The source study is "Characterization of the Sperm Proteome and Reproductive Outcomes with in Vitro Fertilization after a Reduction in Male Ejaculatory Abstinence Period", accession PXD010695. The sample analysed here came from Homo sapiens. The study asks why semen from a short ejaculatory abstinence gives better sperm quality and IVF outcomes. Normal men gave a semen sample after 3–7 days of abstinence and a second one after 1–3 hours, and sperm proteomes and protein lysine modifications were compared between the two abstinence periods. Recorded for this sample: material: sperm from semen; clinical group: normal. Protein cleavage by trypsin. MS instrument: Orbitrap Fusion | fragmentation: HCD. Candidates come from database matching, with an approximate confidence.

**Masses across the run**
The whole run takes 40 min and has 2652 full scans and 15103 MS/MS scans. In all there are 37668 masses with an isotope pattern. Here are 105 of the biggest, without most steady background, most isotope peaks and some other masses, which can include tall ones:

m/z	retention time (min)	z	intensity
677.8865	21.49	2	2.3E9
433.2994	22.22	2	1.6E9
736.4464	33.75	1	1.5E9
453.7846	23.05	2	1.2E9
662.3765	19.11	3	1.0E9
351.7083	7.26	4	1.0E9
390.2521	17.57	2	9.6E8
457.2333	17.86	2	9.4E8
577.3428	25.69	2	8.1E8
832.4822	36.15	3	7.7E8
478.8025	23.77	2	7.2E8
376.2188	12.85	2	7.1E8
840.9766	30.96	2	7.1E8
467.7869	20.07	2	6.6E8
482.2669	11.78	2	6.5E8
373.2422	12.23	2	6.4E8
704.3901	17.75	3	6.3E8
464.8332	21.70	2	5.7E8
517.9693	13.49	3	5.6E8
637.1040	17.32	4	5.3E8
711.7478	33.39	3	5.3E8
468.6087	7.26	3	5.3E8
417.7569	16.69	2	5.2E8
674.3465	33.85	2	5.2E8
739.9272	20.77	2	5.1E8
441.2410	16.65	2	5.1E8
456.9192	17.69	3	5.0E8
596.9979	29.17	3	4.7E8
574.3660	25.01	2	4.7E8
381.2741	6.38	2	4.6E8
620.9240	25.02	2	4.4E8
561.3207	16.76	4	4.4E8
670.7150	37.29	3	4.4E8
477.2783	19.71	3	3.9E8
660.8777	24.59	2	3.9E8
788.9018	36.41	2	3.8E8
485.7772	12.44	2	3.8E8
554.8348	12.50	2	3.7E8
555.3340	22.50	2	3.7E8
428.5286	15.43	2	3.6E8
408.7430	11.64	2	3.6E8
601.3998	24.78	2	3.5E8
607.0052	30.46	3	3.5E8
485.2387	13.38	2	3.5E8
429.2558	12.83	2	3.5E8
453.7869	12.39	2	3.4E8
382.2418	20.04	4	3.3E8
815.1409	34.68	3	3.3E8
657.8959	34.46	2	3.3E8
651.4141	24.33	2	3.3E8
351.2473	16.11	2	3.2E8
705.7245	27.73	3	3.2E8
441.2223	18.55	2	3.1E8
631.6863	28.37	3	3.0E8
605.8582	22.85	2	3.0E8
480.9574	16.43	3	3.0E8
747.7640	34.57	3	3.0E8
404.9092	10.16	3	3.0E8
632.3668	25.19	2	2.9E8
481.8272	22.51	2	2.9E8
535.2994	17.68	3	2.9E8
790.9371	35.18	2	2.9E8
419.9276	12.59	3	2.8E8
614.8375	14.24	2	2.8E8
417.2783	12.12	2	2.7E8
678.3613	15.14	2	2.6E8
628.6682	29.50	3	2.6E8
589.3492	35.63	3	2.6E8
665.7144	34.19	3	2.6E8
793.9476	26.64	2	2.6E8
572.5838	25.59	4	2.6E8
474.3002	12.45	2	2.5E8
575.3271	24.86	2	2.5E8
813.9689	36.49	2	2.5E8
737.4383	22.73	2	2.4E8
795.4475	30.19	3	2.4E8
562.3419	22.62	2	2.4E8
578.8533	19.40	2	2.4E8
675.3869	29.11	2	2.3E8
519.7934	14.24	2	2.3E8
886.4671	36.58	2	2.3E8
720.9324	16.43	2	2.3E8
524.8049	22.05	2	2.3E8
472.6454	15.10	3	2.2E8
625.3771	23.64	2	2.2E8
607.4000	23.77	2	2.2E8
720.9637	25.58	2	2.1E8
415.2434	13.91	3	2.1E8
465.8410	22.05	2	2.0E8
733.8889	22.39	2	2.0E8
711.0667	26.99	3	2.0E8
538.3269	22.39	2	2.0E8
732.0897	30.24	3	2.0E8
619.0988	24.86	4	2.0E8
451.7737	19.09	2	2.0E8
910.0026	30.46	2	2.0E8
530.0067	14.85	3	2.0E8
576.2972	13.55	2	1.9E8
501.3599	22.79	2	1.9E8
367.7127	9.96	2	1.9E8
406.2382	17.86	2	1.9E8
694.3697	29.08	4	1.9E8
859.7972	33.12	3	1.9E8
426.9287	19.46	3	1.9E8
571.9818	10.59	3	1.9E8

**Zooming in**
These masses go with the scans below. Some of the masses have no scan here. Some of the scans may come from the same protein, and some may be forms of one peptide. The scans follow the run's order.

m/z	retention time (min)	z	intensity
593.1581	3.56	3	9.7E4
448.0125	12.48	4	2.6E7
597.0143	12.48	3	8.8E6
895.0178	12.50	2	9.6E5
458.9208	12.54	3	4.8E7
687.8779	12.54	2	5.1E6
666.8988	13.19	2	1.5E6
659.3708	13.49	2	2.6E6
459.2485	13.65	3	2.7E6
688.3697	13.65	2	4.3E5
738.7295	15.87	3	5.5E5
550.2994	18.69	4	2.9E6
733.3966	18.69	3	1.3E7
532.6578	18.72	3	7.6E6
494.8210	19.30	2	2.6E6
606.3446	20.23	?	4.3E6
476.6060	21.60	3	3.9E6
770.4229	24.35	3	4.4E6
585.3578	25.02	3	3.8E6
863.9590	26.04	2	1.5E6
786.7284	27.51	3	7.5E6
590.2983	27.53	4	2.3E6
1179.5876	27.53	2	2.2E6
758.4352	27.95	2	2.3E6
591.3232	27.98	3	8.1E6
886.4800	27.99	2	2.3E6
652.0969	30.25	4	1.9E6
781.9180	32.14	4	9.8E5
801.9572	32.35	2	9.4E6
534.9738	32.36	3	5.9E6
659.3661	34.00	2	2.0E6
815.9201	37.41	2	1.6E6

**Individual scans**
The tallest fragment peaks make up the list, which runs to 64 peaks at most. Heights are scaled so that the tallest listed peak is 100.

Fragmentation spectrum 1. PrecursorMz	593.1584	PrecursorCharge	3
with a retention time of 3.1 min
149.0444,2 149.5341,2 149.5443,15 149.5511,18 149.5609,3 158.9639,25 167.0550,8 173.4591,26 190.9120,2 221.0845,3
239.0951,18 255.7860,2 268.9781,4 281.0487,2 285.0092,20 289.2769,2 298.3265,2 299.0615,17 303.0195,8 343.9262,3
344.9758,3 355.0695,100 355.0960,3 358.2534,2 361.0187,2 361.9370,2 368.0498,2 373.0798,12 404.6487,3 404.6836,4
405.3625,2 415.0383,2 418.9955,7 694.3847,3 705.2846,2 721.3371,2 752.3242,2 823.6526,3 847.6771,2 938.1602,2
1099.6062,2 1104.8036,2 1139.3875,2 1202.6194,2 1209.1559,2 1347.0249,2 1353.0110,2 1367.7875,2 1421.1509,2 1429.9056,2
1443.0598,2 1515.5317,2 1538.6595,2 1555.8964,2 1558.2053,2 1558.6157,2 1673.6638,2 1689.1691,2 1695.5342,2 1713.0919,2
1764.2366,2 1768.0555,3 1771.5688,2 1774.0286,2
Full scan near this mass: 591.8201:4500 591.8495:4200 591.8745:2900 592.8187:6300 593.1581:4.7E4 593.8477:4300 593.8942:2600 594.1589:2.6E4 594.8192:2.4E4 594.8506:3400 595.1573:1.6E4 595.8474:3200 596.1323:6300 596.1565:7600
ID: no peptide assigned

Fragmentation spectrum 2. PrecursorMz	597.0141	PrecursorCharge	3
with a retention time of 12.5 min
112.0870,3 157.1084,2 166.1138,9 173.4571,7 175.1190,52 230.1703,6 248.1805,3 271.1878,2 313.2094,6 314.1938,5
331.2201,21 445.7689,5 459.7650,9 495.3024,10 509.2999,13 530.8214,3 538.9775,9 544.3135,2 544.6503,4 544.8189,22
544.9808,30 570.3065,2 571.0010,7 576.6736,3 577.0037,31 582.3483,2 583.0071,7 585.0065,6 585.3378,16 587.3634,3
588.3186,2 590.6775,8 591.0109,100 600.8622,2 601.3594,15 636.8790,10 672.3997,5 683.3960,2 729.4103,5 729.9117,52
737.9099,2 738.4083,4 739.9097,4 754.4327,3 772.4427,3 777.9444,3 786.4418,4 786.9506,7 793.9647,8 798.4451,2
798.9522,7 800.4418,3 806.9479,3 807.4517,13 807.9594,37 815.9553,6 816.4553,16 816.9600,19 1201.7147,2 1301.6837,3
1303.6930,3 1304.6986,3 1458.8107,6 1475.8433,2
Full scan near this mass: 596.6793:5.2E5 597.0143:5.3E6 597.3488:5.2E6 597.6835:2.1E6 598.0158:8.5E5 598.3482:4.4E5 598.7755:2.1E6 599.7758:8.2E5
ID: [TMT6plex]-GK[TMT6plex]NC[Carbamidomethyl]VAIAADRR, 99%
Peak identities: 112.09 = imm(R-NH3) | 157.11 = y1-H2O | 166.11 = y2²⁺ | 175.12 = y1 | 230.17 = tag ion | 313.21 = y2-H2O | 314.19 = y2-NH3 | 331.22 = y2 | 459.77 = b4²⁺ | 509.30 = b5²⁺ | 544.82 = b6²⁺ | 570.31 = y5-H2O | 588.32 = y5 | 591.01 = parent-H2O³⁺ | 601.36 = b7²⁺ | 636.88 = b8²⁺ | 672.40 = b9²⁺ | 683.40 = y6-H2O | 729.91 = b10²⁺ | 754.43 = y7-H2O | 772.44 = y7 | 798.95 = b11-H2O²⁺ | 807.96 = b11²⁺ | 1201.71 = b7 | 1458.81 = b10

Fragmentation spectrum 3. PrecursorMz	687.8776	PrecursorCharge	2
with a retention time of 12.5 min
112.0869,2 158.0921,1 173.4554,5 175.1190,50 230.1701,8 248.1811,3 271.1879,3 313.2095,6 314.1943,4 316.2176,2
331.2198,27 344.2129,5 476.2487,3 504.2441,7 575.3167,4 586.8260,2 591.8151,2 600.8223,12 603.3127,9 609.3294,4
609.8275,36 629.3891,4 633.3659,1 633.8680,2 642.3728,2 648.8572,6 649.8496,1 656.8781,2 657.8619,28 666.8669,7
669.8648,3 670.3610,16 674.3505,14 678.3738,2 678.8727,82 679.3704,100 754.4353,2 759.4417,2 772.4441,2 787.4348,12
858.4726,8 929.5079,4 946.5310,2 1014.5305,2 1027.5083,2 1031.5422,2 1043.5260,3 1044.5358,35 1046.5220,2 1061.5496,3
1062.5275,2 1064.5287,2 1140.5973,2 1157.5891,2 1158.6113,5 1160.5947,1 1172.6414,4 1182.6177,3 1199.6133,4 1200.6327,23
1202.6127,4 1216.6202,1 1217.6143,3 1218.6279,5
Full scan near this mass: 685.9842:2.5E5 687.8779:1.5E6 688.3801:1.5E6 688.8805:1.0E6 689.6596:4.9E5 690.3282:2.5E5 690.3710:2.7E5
Relative to scan 2, the neutral mass is about 414.28 Da lighter. Shared peaks include that scan's y1, y2 and y7. Shifted by that mass, divided by the ion's charge: that scan's b7 to 787.43 (b5 here), b10 to 1044.54 (b8 here), b11²⁺ to 600.82 (b9²⁺ here).
ID: [TMT6plex]-NC[Carbamidomethyl]VAIAADRR, 99%
Peak identities: 112.09 = imm(R-NH3) | 158.09 = y1-NH3 | 175.12 = y1 | 230.17 = tag ion | 313.21 = y2-H2O | 314.19 = y2-NH3 | 316.22 = a1 | 331.22 = y2 | 344.21 = b1 | 476.25 = a2 | 504.24 = b2 | 575.32 = a3 | 591.82 = b9-H2O²⁺ | 600.82 = b9²⁺ | 603.31 = b3 | 674.35 = b4 | 678.87 = parent-H2O²⁺ | 679.37 = parent-NH3²⁺ | 754.44 = y7-H2O | 759.44 = a5 | 772.44 = y7 | 787.43 = b5 | 858.47 = b6 | 929.51 = b7 | 1027.51 = b8-NH3 | 1031.54 = y9 | 1044.54 = b8 | 1172.64 = a9 | 1182.62 = b9-H2O | 1200.63 = b9

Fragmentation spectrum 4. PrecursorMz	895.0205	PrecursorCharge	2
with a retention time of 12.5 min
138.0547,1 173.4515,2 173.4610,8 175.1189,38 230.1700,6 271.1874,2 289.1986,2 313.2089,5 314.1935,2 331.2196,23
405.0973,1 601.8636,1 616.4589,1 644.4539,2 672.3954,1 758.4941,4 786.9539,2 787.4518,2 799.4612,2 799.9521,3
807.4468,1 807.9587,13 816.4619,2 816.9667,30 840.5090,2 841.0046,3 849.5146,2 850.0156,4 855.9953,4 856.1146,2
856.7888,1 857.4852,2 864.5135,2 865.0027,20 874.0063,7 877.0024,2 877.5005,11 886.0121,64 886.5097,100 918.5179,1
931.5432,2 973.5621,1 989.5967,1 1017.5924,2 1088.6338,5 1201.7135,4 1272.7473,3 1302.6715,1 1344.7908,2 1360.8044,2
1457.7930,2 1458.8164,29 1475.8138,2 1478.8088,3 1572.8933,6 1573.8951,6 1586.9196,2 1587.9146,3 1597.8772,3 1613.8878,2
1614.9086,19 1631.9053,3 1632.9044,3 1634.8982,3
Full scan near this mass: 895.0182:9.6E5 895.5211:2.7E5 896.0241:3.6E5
The same neutral mass as scan 2, in a different charge state and at about the same time. The peaks in common include scan 2's b7, b9²⁺, b10, b11²⁺, y1 and y2.
ID: [TMT6plex]-GK[TMT6plex]NC[Carbamidomethyl]VAIAADRR, 99%
Peak identities: 175.12 = y1 | 230.17 = tag ion | 313.21 = y2-H2O | 314.19 = y2-NH3 | 331.22 = y2 | 616.46 = a2 | 644.45 = b2 | 672.40 = b9²⁺ | 758.49 = b3 | 807.96 = b11²⁺ | 886.01 = parent-H2O²⁺ | 886.51 = parent-NH3²⁺ | 918.52 = b4 | 989.60 = a5 | 1017.59 = b5 | 1088.63 = b6 | 1201.71 = b7 | 1272.75 = b8 | 1458.82 = b10 | 1586.92 = a11 | 1587.91 = a11 iso1 | 1597.88 = b11-NH3 | 1614.91 = b11

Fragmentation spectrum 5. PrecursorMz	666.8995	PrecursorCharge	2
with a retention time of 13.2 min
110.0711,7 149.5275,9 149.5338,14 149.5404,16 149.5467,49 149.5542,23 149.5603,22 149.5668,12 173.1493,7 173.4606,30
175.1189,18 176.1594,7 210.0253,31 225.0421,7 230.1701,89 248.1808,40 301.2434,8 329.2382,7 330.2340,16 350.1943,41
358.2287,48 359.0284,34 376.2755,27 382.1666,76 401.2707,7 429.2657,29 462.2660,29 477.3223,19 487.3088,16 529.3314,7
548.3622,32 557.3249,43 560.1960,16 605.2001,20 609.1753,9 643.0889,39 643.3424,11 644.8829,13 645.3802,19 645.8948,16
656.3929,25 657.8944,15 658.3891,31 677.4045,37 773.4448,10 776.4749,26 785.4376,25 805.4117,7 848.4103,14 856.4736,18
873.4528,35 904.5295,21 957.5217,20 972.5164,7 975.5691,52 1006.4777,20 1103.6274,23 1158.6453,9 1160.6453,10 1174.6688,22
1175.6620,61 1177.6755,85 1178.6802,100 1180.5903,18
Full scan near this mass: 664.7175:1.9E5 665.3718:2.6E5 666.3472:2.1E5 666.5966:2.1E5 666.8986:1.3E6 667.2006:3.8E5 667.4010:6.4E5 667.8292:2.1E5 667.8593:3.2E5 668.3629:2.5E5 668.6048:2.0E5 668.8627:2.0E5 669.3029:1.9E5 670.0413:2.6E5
ID: [TMT6plex]-QAQVEATK[TMT6plex], 99%
Peak identities: 230.17 = tag ion | 330.23 = a1 | 358.23 = b1 | 376.28 = y1 | 401.27 = a2 | 429.27 = b2 | 477.32 = y2 | 529.33 = a3 | 548.36 = y3 | 557.32 = b3 | 656.39 = b4 | 657.89 = parent-H2O²⁺ | 658.39 = parent-NH3²⁺ | 677.40 = y4 | 776.47 = y5 | 785.44 = b5 | 856.47 = b6 | 904.53 = y6 | 957.52 = b7 | 975.57 = y7

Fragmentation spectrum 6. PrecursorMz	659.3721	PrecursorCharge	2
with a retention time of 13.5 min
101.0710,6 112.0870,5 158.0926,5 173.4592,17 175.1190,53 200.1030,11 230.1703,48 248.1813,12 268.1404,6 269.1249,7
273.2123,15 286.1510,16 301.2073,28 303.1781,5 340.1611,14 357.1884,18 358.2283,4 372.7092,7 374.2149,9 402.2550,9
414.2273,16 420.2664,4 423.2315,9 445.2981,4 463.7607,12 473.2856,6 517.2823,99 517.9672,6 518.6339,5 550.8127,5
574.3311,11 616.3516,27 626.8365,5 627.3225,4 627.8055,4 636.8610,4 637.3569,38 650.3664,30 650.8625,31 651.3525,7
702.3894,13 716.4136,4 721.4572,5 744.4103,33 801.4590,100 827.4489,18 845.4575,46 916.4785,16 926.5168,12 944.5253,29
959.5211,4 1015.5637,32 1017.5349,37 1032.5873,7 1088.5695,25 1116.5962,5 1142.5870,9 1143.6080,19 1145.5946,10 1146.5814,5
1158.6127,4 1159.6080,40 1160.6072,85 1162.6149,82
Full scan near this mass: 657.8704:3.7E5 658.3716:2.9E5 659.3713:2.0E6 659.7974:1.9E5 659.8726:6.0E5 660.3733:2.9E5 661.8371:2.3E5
ID: [TMT6plex]-ATDVQTVAQR, 99%
Peak identities: 101.07 = imm(Q) | 112.09 = imm(R-NH3) | 158.09 = y1-NH3 | 175.12 = y1 | 200.10 = int AQ | 230.17 = tag ion | 273.21 = a1 | 286.15 = y2-NH3 | 301.21 = b1 | 303.18 = y2 | 357.19 = y3-NH3 | 374.21 = y3 | 402.26 = b2 | 473.29 = y4 | 517.28 = b3 | 574.33 = y5 | 616.35 = b4 | 650.37 = parent-H2O²⁺ | 650.86 = parent-NH3²⁺ | 702.39 = y6 | 716.41 = a5 | 744.41 = b5 | 801.46 = y7 | 827.45 = b6-H2O | 845.46 = b6 | 916.48 = y8 | 926.52 = b7-H2O | 944.53 = b7 | 1015.56 = b8 | 1017.53 = y9

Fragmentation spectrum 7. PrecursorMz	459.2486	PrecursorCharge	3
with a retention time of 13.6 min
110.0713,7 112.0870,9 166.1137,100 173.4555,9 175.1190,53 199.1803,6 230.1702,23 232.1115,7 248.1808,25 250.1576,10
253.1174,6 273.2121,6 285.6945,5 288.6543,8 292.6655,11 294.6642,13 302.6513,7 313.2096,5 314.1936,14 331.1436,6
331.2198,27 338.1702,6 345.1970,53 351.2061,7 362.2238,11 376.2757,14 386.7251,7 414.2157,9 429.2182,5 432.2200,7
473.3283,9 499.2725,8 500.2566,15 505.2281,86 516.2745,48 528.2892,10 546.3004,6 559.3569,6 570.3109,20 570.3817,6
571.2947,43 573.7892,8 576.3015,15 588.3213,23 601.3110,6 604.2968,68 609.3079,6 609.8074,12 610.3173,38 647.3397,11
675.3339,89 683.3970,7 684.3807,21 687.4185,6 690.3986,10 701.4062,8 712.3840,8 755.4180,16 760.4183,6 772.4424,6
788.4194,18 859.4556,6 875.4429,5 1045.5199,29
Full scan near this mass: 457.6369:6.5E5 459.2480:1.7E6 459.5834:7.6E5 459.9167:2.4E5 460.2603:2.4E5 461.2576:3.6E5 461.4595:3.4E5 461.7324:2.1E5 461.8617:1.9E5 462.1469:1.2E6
Against scan 3, this peptide measures about 0.98 Da heavier. Recurring here: that scan's y1, y2 and y7. Moved by the same mass: scan 3's b1 to 345.20, b2 to 505.23, b3 to 604.30, b4 to 675.33, b5 to 788.42.
ID: [TMT6plex]-N[Deamidated]C[Carbamidomethyl]VAIAADRR, 99%
Peak identities: 112.09 = imm(R-NH3) | 166.11 = y2²⁺ | 175.12 = y1 | 230.17 = tag ion | 294.66 = y5²⁺ | 313.21 = y2-H2O | 314.19 = y2-NH3 | 331.14 = int C[Carbamidomethyl]VA | 331.22 = y2 | 345.20 = b1 | 351.21 = y6²⁺ | 386.73 = y7²⁺ | 429.22 = y3-NH3 | 499.27 = y4-H2O | 500.26 = y4-NH3 | 505.23 = b2 | 516.27 = y9²⁺ | 570.31 = y5-H2O | 571.29 = y5-NH3 | 576.30 = a3 | 588.32 = y5 | 601.31 = b9²⁺ | 604.30 = b3 | 647.34 = a4 | 675.33 = b4 | 683.40 = y6-H2O | 684.38 = y6-NH3 | 701.41 = y6 | 755.42 = y7-NH3 | 760.42 = a5 | 772.44 = y7 | 788.42 = b5 | 859.46 = b6 | 1045.52 = b8

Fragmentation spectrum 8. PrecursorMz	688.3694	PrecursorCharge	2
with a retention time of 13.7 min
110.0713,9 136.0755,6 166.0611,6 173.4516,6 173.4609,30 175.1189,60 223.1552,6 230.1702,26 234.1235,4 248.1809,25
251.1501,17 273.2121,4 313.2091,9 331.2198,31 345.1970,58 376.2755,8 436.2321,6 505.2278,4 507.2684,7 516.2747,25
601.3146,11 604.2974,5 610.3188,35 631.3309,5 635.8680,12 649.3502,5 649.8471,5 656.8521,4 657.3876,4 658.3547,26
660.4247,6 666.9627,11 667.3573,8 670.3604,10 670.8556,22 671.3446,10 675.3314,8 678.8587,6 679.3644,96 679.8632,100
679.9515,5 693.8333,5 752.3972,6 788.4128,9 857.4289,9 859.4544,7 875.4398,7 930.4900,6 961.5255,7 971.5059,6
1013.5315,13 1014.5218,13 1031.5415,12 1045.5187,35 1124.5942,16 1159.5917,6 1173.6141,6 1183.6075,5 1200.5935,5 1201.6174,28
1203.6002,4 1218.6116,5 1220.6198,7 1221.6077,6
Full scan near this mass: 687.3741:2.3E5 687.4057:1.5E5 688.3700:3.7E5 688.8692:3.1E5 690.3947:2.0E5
The same neutral mass as scan 7, at another charge and at about the same time. The peaks in common include scan 7's b4, b5, b6, b8, b9²⁺, y1, y2 and y9²⁺.
ID: [TMT6plex]-N[Deamidated]C[Carbamidomethyl]VAIAADRR, 99%
Peak identities: 175.12 = y1 | 230.17 = tag ion | 313.21 = y2-H2O | 331.22 = y2 | 345.20 = b1 | 505.23 = b2 | 507.27 = y9-H2O²⁺ | 516.27 = y9²⁺ | 601.31 = b9²⁺ | 604.30 = b3 | 675.33 = b4 | 679.36 = parent-H2O²⁺ | 679.86 = parent-H2O²⁺ iso1 | 788.41 = b5 | 859.45 = b6 | 930.49 = b7 | 1013.53 = y9-H2O | 1014.52 = y9-NH3 | 1031.54 = y9 | 1045.52 = b8 | 1183.61 = b9-H2O | 1201.62 = b9

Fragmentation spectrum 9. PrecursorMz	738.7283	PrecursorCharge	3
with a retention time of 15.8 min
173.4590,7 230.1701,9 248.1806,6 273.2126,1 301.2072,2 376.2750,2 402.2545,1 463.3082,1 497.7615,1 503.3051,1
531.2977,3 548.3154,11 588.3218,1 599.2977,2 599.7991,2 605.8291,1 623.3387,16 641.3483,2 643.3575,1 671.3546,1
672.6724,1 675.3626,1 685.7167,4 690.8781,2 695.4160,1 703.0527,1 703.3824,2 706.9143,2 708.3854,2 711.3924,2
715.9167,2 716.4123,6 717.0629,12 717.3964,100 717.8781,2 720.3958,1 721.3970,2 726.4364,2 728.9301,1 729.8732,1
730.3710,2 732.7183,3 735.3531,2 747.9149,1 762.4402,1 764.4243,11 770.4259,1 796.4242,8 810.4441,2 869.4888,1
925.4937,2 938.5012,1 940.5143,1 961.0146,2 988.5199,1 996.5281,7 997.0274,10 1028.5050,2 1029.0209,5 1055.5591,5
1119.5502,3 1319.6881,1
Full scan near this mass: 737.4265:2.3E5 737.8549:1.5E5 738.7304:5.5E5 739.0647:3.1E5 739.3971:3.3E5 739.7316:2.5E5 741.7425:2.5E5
ID: [TMT6plex]-ATEGM[Oxidation]VVADK[TMT6plex]N[Deamidated]C[Carbamidomethyl]SK[TMT6plex], 99%
Peak identities: 230.17 = tag ion | 273.21 = a1 | 301.21 = b1 | 376.28 = y1 | 402.25 = b2 | 463.31 = y2 | 503.31 = a3 | 531.30 = b3 | 548.32 = y5²⁺ | 588.32 = b4 | 605.83 = y6²⁺ | 623.34 = y3 | 641.35 = y7²⁺ | 671.35 = b5-CH4SO | 690.88 = y8²⁺ | 717.40 = parent-CH4SO³⁺ | 732.72 = parent-H2O³⁺ | 735.35 = b5 | 770.43 = b6-CH4SO | 796.42 = b11²⁺ | 869.49 = b7-CH4SO | 1055.56 = b9-CH4SO | 1119.55 = b9

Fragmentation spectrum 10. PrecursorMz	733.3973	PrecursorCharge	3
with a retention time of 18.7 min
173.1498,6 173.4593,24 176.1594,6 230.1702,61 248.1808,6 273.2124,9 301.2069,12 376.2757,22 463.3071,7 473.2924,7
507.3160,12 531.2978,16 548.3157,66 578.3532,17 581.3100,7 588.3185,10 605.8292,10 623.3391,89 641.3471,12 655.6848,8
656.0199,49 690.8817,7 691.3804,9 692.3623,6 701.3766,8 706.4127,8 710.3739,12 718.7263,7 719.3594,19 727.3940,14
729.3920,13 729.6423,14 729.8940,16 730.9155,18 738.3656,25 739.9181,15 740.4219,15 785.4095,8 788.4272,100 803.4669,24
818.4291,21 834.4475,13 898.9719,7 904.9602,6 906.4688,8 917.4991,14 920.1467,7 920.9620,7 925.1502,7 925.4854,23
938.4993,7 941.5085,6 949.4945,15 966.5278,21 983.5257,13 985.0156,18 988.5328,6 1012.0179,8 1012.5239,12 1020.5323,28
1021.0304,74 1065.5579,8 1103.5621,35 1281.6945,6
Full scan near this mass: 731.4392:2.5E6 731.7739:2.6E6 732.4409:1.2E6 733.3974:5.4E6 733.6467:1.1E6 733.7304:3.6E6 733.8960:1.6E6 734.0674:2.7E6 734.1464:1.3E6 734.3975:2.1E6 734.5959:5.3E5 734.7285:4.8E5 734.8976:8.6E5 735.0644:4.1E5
Compared with scan 9, this peptide measures about 15.99 Da lighter. The peaks in common include scan 9's b4, y1, y2, y3, y5²⁺, y6²⁺, y7²⁺ and y8²⁺. Moved by the same mass, divided by the ion's charge: scan 9's b5 to 719.36, b9 to 1103.56, b11²⁺ to 788.43.
ID: [TMT6plex]-ATEGMVVADK[TMT6plex]N[Deamidated]C[Carbamidomethyl]SK[TMT6plex], 99%
Peak identities: 230.17 = tag ion | 273.21 = a1 | 301.21 = b1 | 376.28 = y1 | 463.31 = y2 | 473.29 = int DK[TMT6plex] | 531.30 = b3 | 548.32 = y5²⁺ | 588.32 = b4 | 605.83 = y6²⁺ | 623.34 = y3 | 641.35 = y7²⁺ | 690.88 = y8²⁺ | 691.38 = y8²⁺ iso1 | 719.36 = b5 | 727.39 = parent-H2O³⁺ | 730.92 = b10²⁺ | 738.37 = y4 | 740.42 = y9²⁺ | 788.43 = b11²⁺ | 818.43 = b6 | 834.45 = y11²⁺ | 898.97 = y12²⁺ | 917.50 = b7 | 949.49 = y13²⁺ | 988.53 = b8 | 1103.56 = b9 | 1281.69 = y7

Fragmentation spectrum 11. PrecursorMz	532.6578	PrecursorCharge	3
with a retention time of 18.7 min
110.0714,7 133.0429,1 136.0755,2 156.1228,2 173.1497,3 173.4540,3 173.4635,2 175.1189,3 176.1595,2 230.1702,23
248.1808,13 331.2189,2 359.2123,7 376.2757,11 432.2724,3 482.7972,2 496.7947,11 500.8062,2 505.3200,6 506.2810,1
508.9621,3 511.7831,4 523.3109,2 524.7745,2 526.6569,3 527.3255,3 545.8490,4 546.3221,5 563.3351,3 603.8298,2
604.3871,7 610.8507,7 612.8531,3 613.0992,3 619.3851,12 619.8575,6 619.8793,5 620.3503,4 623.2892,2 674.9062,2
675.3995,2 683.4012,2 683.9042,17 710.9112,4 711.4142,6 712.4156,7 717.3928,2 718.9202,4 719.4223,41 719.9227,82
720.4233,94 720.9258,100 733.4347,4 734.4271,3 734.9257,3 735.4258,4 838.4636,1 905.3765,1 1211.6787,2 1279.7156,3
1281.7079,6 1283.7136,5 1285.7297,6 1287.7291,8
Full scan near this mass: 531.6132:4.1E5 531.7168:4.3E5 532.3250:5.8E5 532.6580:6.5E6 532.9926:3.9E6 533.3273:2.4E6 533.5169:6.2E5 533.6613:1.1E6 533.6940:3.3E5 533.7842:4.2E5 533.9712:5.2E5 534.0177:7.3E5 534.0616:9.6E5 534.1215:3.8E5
ID: [TMT6plex]-EFK[TMT6plex]EVEK[TMT6plex], 90%
Peak identities: 230.17 = tag ion | 331.22 = a1 | 359.21 = b1 | 376.28 = y1 | 432.27 = b3²⁺ | 496.79 = b4²⁺ | 505.32 = y2 | 506.28 = b2 | 526.66 = parent-H2O³⁺ | 545.85 = y5²⁺ | 546.32 = b5²⁺ | 604.39 = y3 | 610.85 = b6²⁺ | 619.39 = y6²⁺ | 733.43 = y4

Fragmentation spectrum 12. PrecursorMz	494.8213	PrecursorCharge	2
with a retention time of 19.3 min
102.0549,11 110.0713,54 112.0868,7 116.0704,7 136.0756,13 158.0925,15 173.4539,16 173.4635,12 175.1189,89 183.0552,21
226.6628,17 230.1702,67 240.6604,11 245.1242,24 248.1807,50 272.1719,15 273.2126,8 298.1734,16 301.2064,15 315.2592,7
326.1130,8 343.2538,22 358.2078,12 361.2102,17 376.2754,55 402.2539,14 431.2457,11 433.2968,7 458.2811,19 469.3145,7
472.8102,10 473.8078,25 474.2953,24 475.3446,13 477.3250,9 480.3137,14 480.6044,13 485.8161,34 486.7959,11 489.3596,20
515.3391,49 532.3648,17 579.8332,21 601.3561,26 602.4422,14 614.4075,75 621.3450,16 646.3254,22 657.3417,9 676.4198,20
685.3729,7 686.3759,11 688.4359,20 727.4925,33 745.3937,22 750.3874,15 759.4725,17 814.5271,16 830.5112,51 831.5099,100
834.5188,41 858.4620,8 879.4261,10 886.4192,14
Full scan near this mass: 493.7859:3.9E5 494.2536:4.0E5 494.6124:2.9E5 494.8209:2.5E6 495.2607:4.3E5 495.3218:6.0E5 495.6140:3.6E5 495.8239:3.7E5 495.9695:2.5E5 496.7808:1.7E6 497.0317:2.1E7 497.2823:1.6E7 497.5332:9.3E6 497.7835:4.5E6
ID: [TMT6plex]-ATIVLSR, 99%
Peak identities: 112.09 = imm(R-NH3) | 158.09 = y1-NH3 | 175.12 = y1 | 230.17 = tag ion | 245.12 = y2-NH3 | 273.21 = a1 | 301.21 = b1 | 358.21 = y3-NH3 | 402.25 = b2 | 485.82 = parent-H2O²⁺ | 515.34 = b3 | 614.41 = b4 | 688.44 = y6 | 727.49 = b5 | 814.53 = b6

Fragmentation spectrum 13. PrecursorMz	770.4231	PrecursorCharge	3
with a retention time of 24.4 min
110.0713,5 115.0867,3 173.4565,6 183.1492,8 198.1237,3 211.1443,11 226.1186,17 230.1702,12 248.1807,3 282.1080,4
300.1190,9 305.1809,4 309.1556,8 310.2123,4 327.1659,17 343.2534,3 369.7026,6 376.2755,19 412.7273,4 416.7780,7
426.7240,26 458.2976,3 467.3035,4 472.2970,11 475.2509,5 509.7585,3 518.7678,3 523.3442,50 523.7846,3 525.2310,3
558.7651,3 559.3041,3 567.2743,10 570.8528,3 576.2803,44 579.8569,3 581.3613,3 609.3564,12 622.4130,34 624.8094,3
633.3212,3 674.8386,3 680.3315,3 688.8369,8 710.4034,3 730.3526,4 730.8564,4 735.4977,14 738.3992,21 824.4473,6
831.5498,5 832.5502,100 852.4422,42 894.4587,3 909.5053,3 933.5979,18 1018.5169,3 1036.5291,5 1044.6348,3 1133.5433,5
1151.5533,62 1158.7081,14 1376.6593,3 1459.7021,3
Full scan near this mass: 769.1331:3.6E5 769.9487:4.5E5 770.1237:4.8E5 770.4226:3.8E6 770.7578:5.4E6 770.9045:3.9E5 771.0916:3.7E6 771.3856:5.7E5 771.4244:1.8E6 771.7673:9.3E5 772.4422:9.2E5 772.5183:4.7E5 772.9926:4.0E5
ID: [TMT6plex]-LEHENPSDPQTPLVFK[TMT6plex], 99%
Peak identities: 110.07 = imm(H) | 183.15 = int PL-CO | 198.12 = int PQ-CO | 211.14 = int PL | 226.12 = int PQ | 230.17 = tag ion | 282.11 = int PSD-H2O | 300.12 = int PSD | 305.18 = b3²⁺ | 309.16 = int PQT-H2O | 310.21 = int PLV | 327.17 = int PQT | 343.25 = b1 | 369.70 = b4²⁺ | 376.28 = y1 | 416.78 = y5²⁺ | 426.72 = b5²⁺ | 458.30 = y6-H2O²⁺ | 467.30 = y6²⁺ | 472.30 = b2 | 475.25 = b6²⁺ | 509.76 = b7-H2O²⁺ | 518.77 = b7²⁺ | 523.34 = y2 | 525.23 = int PSDPQ | 567.27 = b8-H2O²⁺ | 570.85 = y8-H2O²⁺ | 576.28 = b8²⁺ | 579.86 = y8²⁺ | 581.36 = a3 | 609.36 = b3 | 622.41 = y3 | 624.81 = b9²⁺ | 688.84 = b10²⁺ | 710.40 = a4 | 730.35 = b11-H2O²⁺ | 730.86 = b11-H2O²⁺ iso1 | 735.50 = y4 | 738.40 = b4 | 824.45 = a5 | 832.55 = y5 | 852.44 = b5 | 933.60 = y6 | 1018.52 = b7-H2O | 1036.53 = b7 | 1044.63 = y7-NH3 | 1133.54 = b8-H2O | 1151.55 = b8 | 1158.71 = y8 | 1376.66 = b10 | 1459.70 = b11-H2O

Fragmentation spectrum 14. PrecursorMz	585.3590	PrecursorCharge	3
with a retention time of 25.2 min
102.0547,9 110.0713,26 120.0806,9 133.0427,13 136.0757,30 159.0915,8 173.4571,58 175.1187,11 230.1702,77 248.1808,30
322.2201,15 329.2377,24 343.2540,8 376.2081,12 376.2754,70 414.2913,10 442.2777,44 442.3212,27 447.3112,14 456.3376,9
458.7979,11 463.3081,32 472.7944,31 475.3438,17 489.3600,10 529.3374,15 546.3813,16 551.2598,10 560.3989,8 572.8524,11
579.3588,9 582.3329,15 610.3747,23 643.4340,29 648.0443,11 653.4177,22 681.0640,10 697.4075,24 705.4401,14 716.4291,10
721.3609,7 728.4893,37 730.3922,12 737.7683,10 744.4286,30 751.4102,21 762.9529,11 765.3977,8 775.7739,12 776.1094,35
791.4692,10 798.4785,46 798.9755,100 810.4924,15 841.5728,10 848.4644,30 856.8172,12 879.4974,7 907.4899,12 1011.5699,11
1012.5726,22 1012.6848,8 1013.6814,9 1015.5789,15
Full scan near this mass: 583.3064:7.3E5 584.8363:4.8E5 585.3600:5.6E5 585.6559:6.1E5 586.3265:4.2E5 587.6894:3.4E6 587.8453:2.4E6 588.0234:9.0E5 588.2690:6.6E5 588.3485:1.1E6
ID: [TMT6plex]-DK[TMT6plex]LELSFSK[TMT6plex], 99%
Peak identities: 102.05 = imm(E) | 120.08 = imm(F) | 230.17 = tag ion | 376.28 = y1 | 463.31 = y2 | 472.79 = b4²⁺ | 529.34 = b5²⁺ | 572.85 = b6²⁺ | 579.36 = parent-H2O³⁺ | 610.37 = y3 | 697.41 = y4 | 705.44 = y8²⁺ | 810.49 = y5

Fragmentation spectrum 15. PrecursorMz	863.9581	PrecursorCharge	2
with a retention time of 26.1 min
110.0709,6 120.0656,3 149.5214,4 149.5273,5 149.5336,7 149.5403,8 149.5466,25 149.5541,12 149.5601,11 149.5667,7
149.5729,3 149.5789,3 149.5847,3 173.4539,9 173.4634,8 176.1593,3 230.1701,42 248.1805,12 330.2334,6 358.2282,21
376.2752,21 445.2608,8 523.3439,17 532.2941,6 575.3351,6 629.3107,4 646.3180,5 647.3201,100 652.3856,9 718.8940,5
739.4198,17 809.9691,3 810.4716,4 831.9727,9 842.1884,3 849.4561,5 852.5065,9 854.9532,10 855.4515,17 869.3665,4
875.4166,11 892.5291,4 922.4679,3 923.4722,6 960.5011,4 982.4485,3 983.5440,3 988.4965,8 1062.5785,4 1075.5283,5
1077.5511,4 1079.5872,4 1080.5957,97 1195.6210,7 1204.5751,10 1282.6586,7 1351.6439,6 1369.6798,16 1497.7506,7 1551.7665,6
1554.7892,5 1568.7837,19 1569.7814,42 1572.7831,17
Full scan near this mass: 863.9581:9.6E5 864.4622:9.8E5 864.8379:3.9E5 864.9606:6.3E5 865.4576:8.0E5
ID: [TMT6plex]-QSSDPMLSEFK[TMT6plex], 99%
Peak identities: 230.17 = tag ion | 330.23 = a1 | 358.23 = b1 | 376.28 = y1 | 445.26 = b2 | 523.34 = y2 | 532.29 = b3 | 629.31 = b4-H2O | 647.32 = b4 | 652.39 = y3 | 739.42 = y4 | 852.51 = y5 | 854.95 = parent-H2O²⁺ | 855.45 = parent-NH3²⁺ | 875.42 = b6 | 960.50 = a7 | 983.54 = y6 | 988.50 = b7 | 1062.58 = y7-H2O | 1075.53 = b8 | 1080.60 = y7 | 1195.62 = y8 | 1204.58 = b9 | 1282.66 = y9 | 1351.64 = b10 | 1369.68 = y10

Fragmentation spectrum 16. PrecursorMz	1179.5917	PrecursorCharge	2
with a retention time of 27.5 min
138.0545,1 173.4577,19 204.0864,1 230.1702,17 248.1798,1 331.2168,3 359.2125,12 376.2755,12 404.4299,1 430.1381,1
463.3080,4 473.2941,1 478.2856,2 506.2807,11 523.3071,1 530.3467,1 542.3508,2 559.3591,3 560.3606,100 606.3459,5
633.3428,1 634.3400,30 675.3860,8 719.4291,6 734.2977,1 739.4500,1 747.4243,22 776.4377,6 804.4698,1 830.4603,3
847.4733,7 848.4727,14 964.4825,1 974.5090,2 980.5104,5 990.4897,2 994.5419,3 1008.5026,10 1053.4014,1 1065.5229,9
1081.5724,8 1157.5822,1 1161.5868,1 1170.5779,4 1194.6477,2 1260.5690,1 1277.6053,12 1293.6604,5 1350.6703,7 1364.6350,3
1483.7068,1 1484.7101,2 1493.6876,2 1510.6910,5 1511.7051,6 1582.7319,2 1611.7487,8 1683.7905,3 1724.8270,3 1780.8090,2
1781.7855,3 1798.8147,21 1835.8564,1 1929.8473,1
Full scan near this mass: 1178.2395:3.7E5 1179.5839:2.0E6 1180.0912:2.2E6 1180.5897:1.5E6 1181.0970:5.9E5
ID: [TMT6plex]-EFQITC[Carbamidomethyl]GPDSFATDPSK[TMT6plex], 99%
Peak identities: 230.17 = tag ion | 331.22 = a1 | 359.21 = b1 | 376.28 = y1 | 430.14 = int C[Carbamidomethyl]GPD | 463.31 = y2 | 478.29 = a2 | 506.28 = b2 | 542.35 = y3-H2O | 560.36 = y3 | 606.35 = a3 | 634.34 = b3 | 675.39 = y4 | 719.43 = a4 | 747.42 = b4 | 776.44 = y5 | 830.46 = b5-H2O | 847.47 = y6 | 848.47 = b5 | 980.51 = a6 | 990.49 = b6-H2O | 994.54 = y7 | 1008.50 = b6 | 1065.52 = b7 | 1081.57 = y8 | 1170.58 = parent-H2O²⁺ | 1260.57 = b9-NH3 | 1277.61 = b9 | 1293.66 = y10 | 1350.67 = y11 | 1364.64 = b10 | 1483.71 = a11 | 1484.71 = a11 iso1 | 1493.69 = b11-H2O | 1510.69 = y12 | 1511.71 = b11 | 1582.73 = b12 | 1611.75 = y13 | 1683.79 = b13 | 1724.83 = y14 | 1780.81 = b14-H2O | 1781.79 = b14-NH3 | 1798.81 = b14 | 1835.86 = y15-NH3

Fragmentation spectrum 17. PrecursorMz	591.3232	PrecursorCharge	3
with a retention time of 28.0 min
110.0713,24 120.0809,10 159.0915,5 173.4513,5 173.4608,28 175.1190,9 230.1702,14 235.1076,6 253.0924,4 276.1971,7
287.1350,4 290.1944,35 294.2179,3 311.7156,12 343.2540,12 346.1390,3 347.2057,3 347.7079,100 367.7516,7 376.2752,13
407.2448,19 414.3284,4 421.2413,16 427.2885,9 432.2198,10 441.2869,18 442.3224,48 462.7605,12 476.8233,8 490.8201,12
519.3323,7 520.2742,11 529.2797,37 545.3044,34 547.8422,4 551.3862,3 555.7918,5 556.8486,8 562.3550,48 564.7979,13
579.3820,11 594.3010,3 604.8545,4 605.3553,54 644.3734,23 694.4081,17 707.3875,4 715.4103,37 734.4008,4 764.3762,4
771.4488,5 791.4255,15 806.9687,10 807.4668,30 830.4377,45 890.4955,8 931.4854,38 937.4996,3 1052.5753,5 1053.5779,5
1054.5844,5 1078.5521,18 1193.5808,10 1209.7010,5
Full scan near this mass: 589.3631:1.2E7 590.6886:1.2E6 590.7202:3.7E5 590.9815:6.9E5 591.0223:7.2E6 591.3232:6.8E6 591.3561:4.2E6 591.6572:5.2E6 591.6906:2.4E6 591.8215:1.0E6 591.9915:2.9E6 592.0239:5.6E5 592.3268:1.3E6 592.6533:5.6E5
ID: [TMT6plex]-LVHDFTDAVIQER, 99%
Peak identities: 110.07 = imm(H) | 120.08 = imm(F) | 175.12 = y1 | 230.17 = tag ion | 253.09 = int HD | 287.14 = y2-NH3 | 290.19 = b3²⁺ | 343.25 = b1 | 347.71 = b4²⁺ | 414.33 = a2 | 421.24 = b5²⁺ | 432.22 = y3 | 442.32 = b2 | 462.76 = b6-H2O²⁺ | 520.27 = b7-H2O²⁺ | 529.28 = b7²⁺ | 545.30 = y4 | 551.39 = a3 | 555.79 = b8-H2O²⁺ | 564.80 = b8²⁺ | 579.38 = b3 | 644.37 = y5 | 694.41 = b4 | 715.41 = y6 | 830.44 = y7 | 931.49 = y8 | 1078.55 = y9 | 1193.58 = y10

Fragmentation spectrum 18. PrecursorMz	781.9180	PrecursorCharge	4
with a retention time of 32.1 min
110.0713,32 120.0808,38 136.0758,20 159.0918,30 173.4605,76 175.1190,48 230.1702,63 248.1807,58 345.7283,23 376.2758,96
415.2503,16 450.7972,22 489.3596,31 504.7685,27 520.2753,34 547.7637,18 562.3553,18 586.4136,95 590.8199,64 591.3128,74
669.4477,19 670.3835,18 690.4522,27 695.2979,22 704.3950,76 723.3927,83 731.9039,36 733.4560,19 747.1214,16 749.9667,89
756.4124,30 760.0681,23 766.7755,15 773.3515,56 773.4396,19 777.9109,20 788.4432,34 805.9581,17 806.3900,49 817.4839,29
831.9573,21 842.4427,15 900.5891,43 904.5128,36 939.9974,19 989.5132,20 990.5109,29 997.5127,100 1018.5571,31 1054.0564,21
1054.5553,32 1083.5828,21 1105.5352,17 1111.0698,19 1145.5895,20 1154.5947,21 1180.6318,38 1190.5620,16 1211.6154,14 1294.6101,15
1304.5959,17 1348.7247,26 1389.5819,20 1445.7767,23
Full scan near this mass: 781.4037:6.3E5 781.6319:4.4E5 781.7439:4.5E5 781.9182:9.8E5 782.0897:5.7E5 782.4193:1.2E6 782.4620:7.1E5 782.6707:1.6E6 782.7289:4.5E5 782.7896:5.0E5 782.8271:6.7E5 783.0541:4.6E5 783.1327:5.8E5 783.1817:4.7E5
ID: [TMT6plex]-GMSVSDLADK[TMT6plex]LSTDDLNSLIAHAHR, 99%
Peak identities: 110.07 = imm(H) | 175.12 = y1 | 230.17 = tag ion | 520.28 = y4 | 591.31 = y5 | 704.40 = y6 | 723.39 = b10-NH3²⁺ | 731.90 = b10²⁺ | 788.44 = b11²⁺ | 806.39 = b6 | 817.48 = y7 | 831.96 = b12²⁺ | 904.51 = y8 | 940.00 = b14²⁺ | 990.51 = b8 | 997.51 = b15²⁺ | 1018.56 = y9 | 1054.06 = b16²⁺ | 1054.56 = b16²⁺ iso1 | 1105.54 = b9 | 1111.07 = b17²⁺ | 1145.59 = b18-H2O²⁺ | 1154.59 = b18²⁺ | 1445.78 = b10-NH3
Likely interfering peptide: [TMT6plex]-LPHLPLPPAPPTLSDLGQPR (3+, m/z 782.46): 690.45 = b4 | 900.59 = b6 | 1083.58 = y10 | 1180.63 = y11 | 1348.72 = y13

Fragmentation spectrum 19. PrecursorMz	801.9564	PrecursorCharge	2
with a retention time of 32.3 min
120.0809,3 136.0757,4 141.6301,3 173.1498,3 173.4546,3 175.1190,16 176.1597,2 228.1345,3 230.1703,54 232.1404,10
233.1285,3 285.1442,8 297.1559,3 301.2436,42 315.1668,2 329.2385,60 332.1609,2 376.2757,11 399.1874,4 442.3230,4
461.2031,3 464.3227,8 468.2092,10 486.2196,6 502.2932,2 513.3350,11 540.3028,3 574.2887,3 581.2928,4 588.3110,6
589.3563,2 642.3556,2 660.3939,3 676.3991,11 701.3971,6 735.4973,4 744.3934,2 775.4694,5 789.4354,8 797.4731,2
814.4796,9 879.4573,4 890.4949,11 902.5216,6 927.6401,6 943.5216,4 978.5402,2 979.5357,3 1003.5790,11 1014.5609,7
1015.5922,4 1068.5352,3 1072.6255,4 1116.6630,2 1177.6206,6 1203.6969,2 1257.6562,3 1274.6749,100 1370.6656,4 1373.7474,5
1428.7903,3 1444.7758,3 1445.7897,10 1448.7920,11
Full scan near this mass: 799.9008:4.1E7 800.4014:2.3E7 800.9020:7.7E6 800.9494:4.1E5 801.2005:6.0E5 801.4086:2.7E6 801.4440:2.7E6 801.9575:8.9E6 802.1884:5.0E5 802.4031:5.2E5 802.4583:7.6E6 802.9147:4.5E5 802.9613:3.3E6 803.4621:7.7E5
ID: [TMT6plex]-VPYAELLGLQDR, 99%
Peak identities: 136.08 = imm(Y) | 175.12 = y1 | 230.17 = tag ion | 301.24 = a1 | 329.24 = b1 | 332.16 = int PYA | 461.20 = int PYAE | 574.29 = int PYAEL | 588.31 = y5 | 589.36 = b3 | 660.39 = b4 | 701.40 = y6 | 789.44 = b5 | 814.48 = y7 | 902.52 = b6 | 943.52 = y8 | 1014.56 = y9 | 1072.63 = b8 | 1177.62 = y10 | 1257.66 = y11-NH3 | 1274.67 = y11 | 1428.79 = b11

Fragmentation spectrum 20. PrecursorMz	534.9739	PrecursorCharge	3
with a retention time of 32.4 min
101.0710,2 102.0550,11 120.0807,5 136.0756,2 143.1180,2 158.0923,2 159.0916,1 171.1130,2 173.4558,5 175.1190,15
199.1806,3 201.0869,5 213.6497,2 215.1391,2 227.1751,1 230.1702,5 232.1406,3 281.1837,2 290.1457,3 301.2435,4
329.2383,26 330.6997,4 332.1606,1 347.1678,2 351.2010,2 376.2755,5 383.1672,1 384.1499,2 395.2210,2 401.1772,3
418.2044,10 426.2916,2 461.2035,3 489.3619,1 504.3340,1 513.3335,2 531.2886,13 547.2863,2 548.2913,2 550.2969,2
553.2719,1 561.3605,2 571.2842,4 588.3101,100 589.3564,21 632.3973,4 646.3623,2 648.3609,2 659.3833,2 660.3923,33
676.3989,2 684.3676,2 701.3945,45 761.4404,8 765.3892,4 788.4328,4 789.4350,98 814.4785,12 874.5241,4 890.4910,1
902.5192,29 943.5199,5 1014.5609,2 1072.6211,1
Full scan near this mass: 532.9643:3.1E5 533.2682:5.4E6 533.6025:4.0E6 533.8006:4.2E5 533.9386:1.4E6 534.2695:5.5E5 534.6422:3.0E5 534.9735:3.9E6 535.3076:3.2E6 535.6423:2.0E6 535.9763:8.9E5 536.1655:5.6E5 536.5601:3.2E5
Same neutral mass as scan 19, at another charge and at about the same time. Recurring here: that scan's b6, b8, y1, y5, y6, y7, y8 and y9.
ID: [TMT6plex]-VPYAELLGLQDR, 99%
Peak identities: 101.07 = imm(Q) | 102.06 = imm(E) | 136.08 = imm(Y) | 143.12 = int LG-CO | 158.09 = y1-NH3 | 171.11 = int LG | 175.12 = y1 | 199.18 = int LL-CO | 201.09 = int AE | 227.18 = int LL | 230.17 = tag ion | 290.15 = y2 | 301.24 = a1 | 329.24 = b1 | 332.16 = int PYA | 351.20 = y6²⁺ | 401.18 = y3-NH3 | 418.20 = y3 | 426.29 = b2 | 461.20 = int PYAE | 531.29 = y4 | 561.36 = a3 | 571.28 = y5-NH3 | 588.31 = y5 | 589.36 = b3 | 632.40 = a4 | 660.39 = b4 | 684.37 = y6-NH3 | 701.39 = y6 | 761.44 = a5 | 789.44 = b5 | 814.48 = y7 | 874.52 = a6 | 902.52 = b6 | 943.52 = y8 | 1014.56 = y9 | 1072.62 = b8

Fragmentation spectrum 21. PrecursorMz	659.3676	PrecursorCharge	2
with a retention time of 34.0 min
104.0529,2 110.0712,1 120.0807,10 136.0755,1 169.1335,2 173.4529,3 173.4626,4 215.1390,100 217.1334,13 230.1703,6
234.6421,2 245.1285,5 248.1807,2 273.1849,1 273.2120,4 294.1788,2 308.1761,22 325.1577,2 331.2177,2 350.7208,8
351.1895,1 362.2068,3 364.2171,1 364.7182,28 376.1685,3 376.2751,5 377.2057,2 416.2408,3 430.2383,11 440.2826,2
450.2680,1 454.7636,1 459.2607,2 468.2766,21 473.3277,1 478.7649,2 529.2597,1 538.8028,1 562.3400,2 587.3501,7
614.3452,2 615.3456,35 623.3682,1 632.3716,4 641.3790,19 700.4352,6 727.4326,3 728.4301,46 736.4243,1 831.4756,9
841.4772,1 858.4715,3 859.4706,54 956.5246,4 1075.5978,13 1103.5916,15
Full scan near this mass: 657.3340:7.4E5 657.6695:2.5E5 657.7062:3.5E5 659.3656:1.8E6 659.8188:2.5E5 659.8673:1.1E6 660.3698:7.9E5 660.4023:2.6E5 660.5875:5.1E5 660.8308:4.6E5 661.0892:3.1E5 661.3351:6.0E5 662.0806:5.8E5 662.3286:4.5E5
ID: [TMT6plex]-THFLMPFPV, 99%
Peak identities: 104.05 = imm(M) | 110.07 = imm(H) | 120.08 = imm(F) | 215.14 = y2 | 217.13 = int PF-CO | 230.17 = tag ion | 245.13 = int PF | 331.22 = b1 | 362.21 = y3 | 364.72 = b4²⁺ | 376.17 = int MPF | 430.24 = b5²⁺ | 440.28 = a2 | 450.27 = b2-H2O | 459.26 = y4 | 468.28 = b2 | 478.76 = b6²⁺ | 529.26 = int HFLM | 587.35 = a3 | 615.35 = b3 | 700.44 = a4 | 728.43 = b4 | 831.48 = a5 | 859.47 = b5 | 956.52 = b6 | 1075.60 = a7 | 1103.59 = b7

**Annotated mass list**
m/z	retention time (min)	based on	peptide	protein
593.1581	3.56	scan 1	not assigned	-
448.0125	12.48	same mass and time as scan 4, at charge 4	[TMT6plex]-GK[TMT6plex]NC[Carbamidomethyl]VAIAADRR	PSMB3
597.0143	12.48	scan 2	[TMT6plex]-GK[TMT6plex]NC[Carbamidomethyl]VAIAADRR	PSMB3
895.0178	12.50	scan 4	[TMT6plex]-GK[TMT6plex]NC[Carbamidomethyl]VAIAADRR	PSMB3
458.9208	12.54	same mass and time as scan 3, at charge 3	[TMT6plex]-NC[Carbamidomethyl]VAIAADRR	PSMB3
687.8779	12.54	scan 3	[TMT6plex]-NC[Carbamidomethyl]VAIAADRR	PSMB3
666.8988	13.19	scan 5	[TMT6plex]-QAQVEATK[TMT6plex]	PITRM1
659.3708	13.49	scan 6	[TMT6plex]-ATDVQTVAQR	PSMB3
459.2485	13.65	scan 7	[TMT6plex]-N[Deamidated]C[Carbamidomethyl]VAIAADRR	PSMB3
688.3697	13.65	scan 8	[TMT6plex]-N[Deamidated]C[Carbamidomethyl]VAIAADRR	PSMB3
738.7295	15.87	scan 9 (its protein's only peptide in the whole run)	[TMT6plex]-ATEGM[Oxidation]VVADK[TMT6plex]N[Deamidated]C[Carbamidomethyl]SK[TMT6plex]	PSMB7 (rests on one peptide)
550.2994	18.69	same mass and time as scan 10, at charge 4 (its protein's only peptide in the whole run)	[TMT6plex]-ATEGMVVADK[TMT6plex]N[Deamidated]C[Carbamidomethyl]SK[TMT6plex]	PSMB7 (rests on one peptide)
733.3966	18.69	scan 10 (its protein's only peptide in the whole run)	[TMT6plex]-ATEGMVVADK[TMT6plex]N[Deamidated]C[Carbamidomethyl]SK[TMT6plex]	PSMB7 (rests on one peptide)
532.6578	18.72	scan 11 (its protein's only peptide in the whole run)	[TMT6plex]-EFK[TMT6plex]EVEK[TMT6plex]	FAM228B (rests on one peptide)
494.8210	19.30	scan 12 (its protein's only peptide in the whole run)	[TMT6plex]-ATIVLSR	GPCPD1 (rests on one peptide)
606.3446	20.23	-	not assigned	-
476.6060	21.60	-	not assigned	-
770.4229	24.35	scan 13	[TMT6plex]-LEHENPSDPQTPLVFK[TMT6plex]	PITRM1
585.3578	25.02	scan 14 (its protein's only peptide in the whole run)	[TMT6plex]-DK[TMT6plex]LELSFSK[TMT6plex]	NMI (rests on one peptide)
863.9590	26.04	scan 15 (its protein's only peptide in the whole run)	[TMT6plex]-QSSDPMLSEFK[TMT6plex]	ARHGEF1 (rests on one peptide)
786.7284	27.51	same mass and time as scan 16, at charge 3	[TMT6plex]-EFQITC[Carbamidomethyl]GPDSFATDPSK[TMT6plex]	PITRM1
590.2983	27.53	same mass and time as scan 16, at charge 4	[TMT6plex]-EFQITC[Carbamidomethyl]GPDSFATDPSK[TMT6plex]	PITRM1
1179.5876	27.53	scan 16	[TMT6plex]-EFQITC[Carbamidomethyl]GPDSFATDPSK[TMT6plex]	PITRM1
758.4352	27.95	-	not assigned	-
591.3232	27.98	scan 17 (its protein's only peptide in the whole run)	[TMT6plex]-LVHDFTDAVIQER	CYP4F2 (or a close relative) (rests on one peptide)
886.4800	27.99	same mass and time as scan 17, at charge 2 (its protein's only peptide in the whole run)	[TMT6plex]-LVHDFTDAVIQER	CYP4F2 (or a close relative) (rests on one peptide)
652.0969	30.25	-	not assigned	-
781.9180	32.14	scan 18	[TMT6plex]-GMSVSDLADK[TMT6plex]LSTDDLNSLIAHAHR	IMMT
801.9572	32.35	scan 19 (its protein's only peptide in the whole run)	[TMT6plex]-VPYAELLGLQDR	LIPT2 (rests on one peptide)
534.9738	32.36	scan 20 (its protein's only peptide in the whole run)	[TMT6plex]-VPYAELLGLQDR	LIPT2 (rests on one peptide)
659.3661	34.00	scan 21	[TMT6plex]-THFLMPFPV	PITRM1
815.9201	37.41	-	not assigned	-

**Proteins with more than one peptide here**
- Scans 2, 3, 4, 6, 7 and 8: 3 peptides of Proteasome subunit beta type-3 (PSMB3, P49720). These scans cover residues 16-27 and 57-66 of its 205 residues.
- Scans 5, 13, 16 and 21: 4 peptides of Presequence protease, mitochondrial (PITRM1, Q5JRX3). These scans cover residues 184-199, 308-324, 514-521 and 855-863 of its 1037 residues.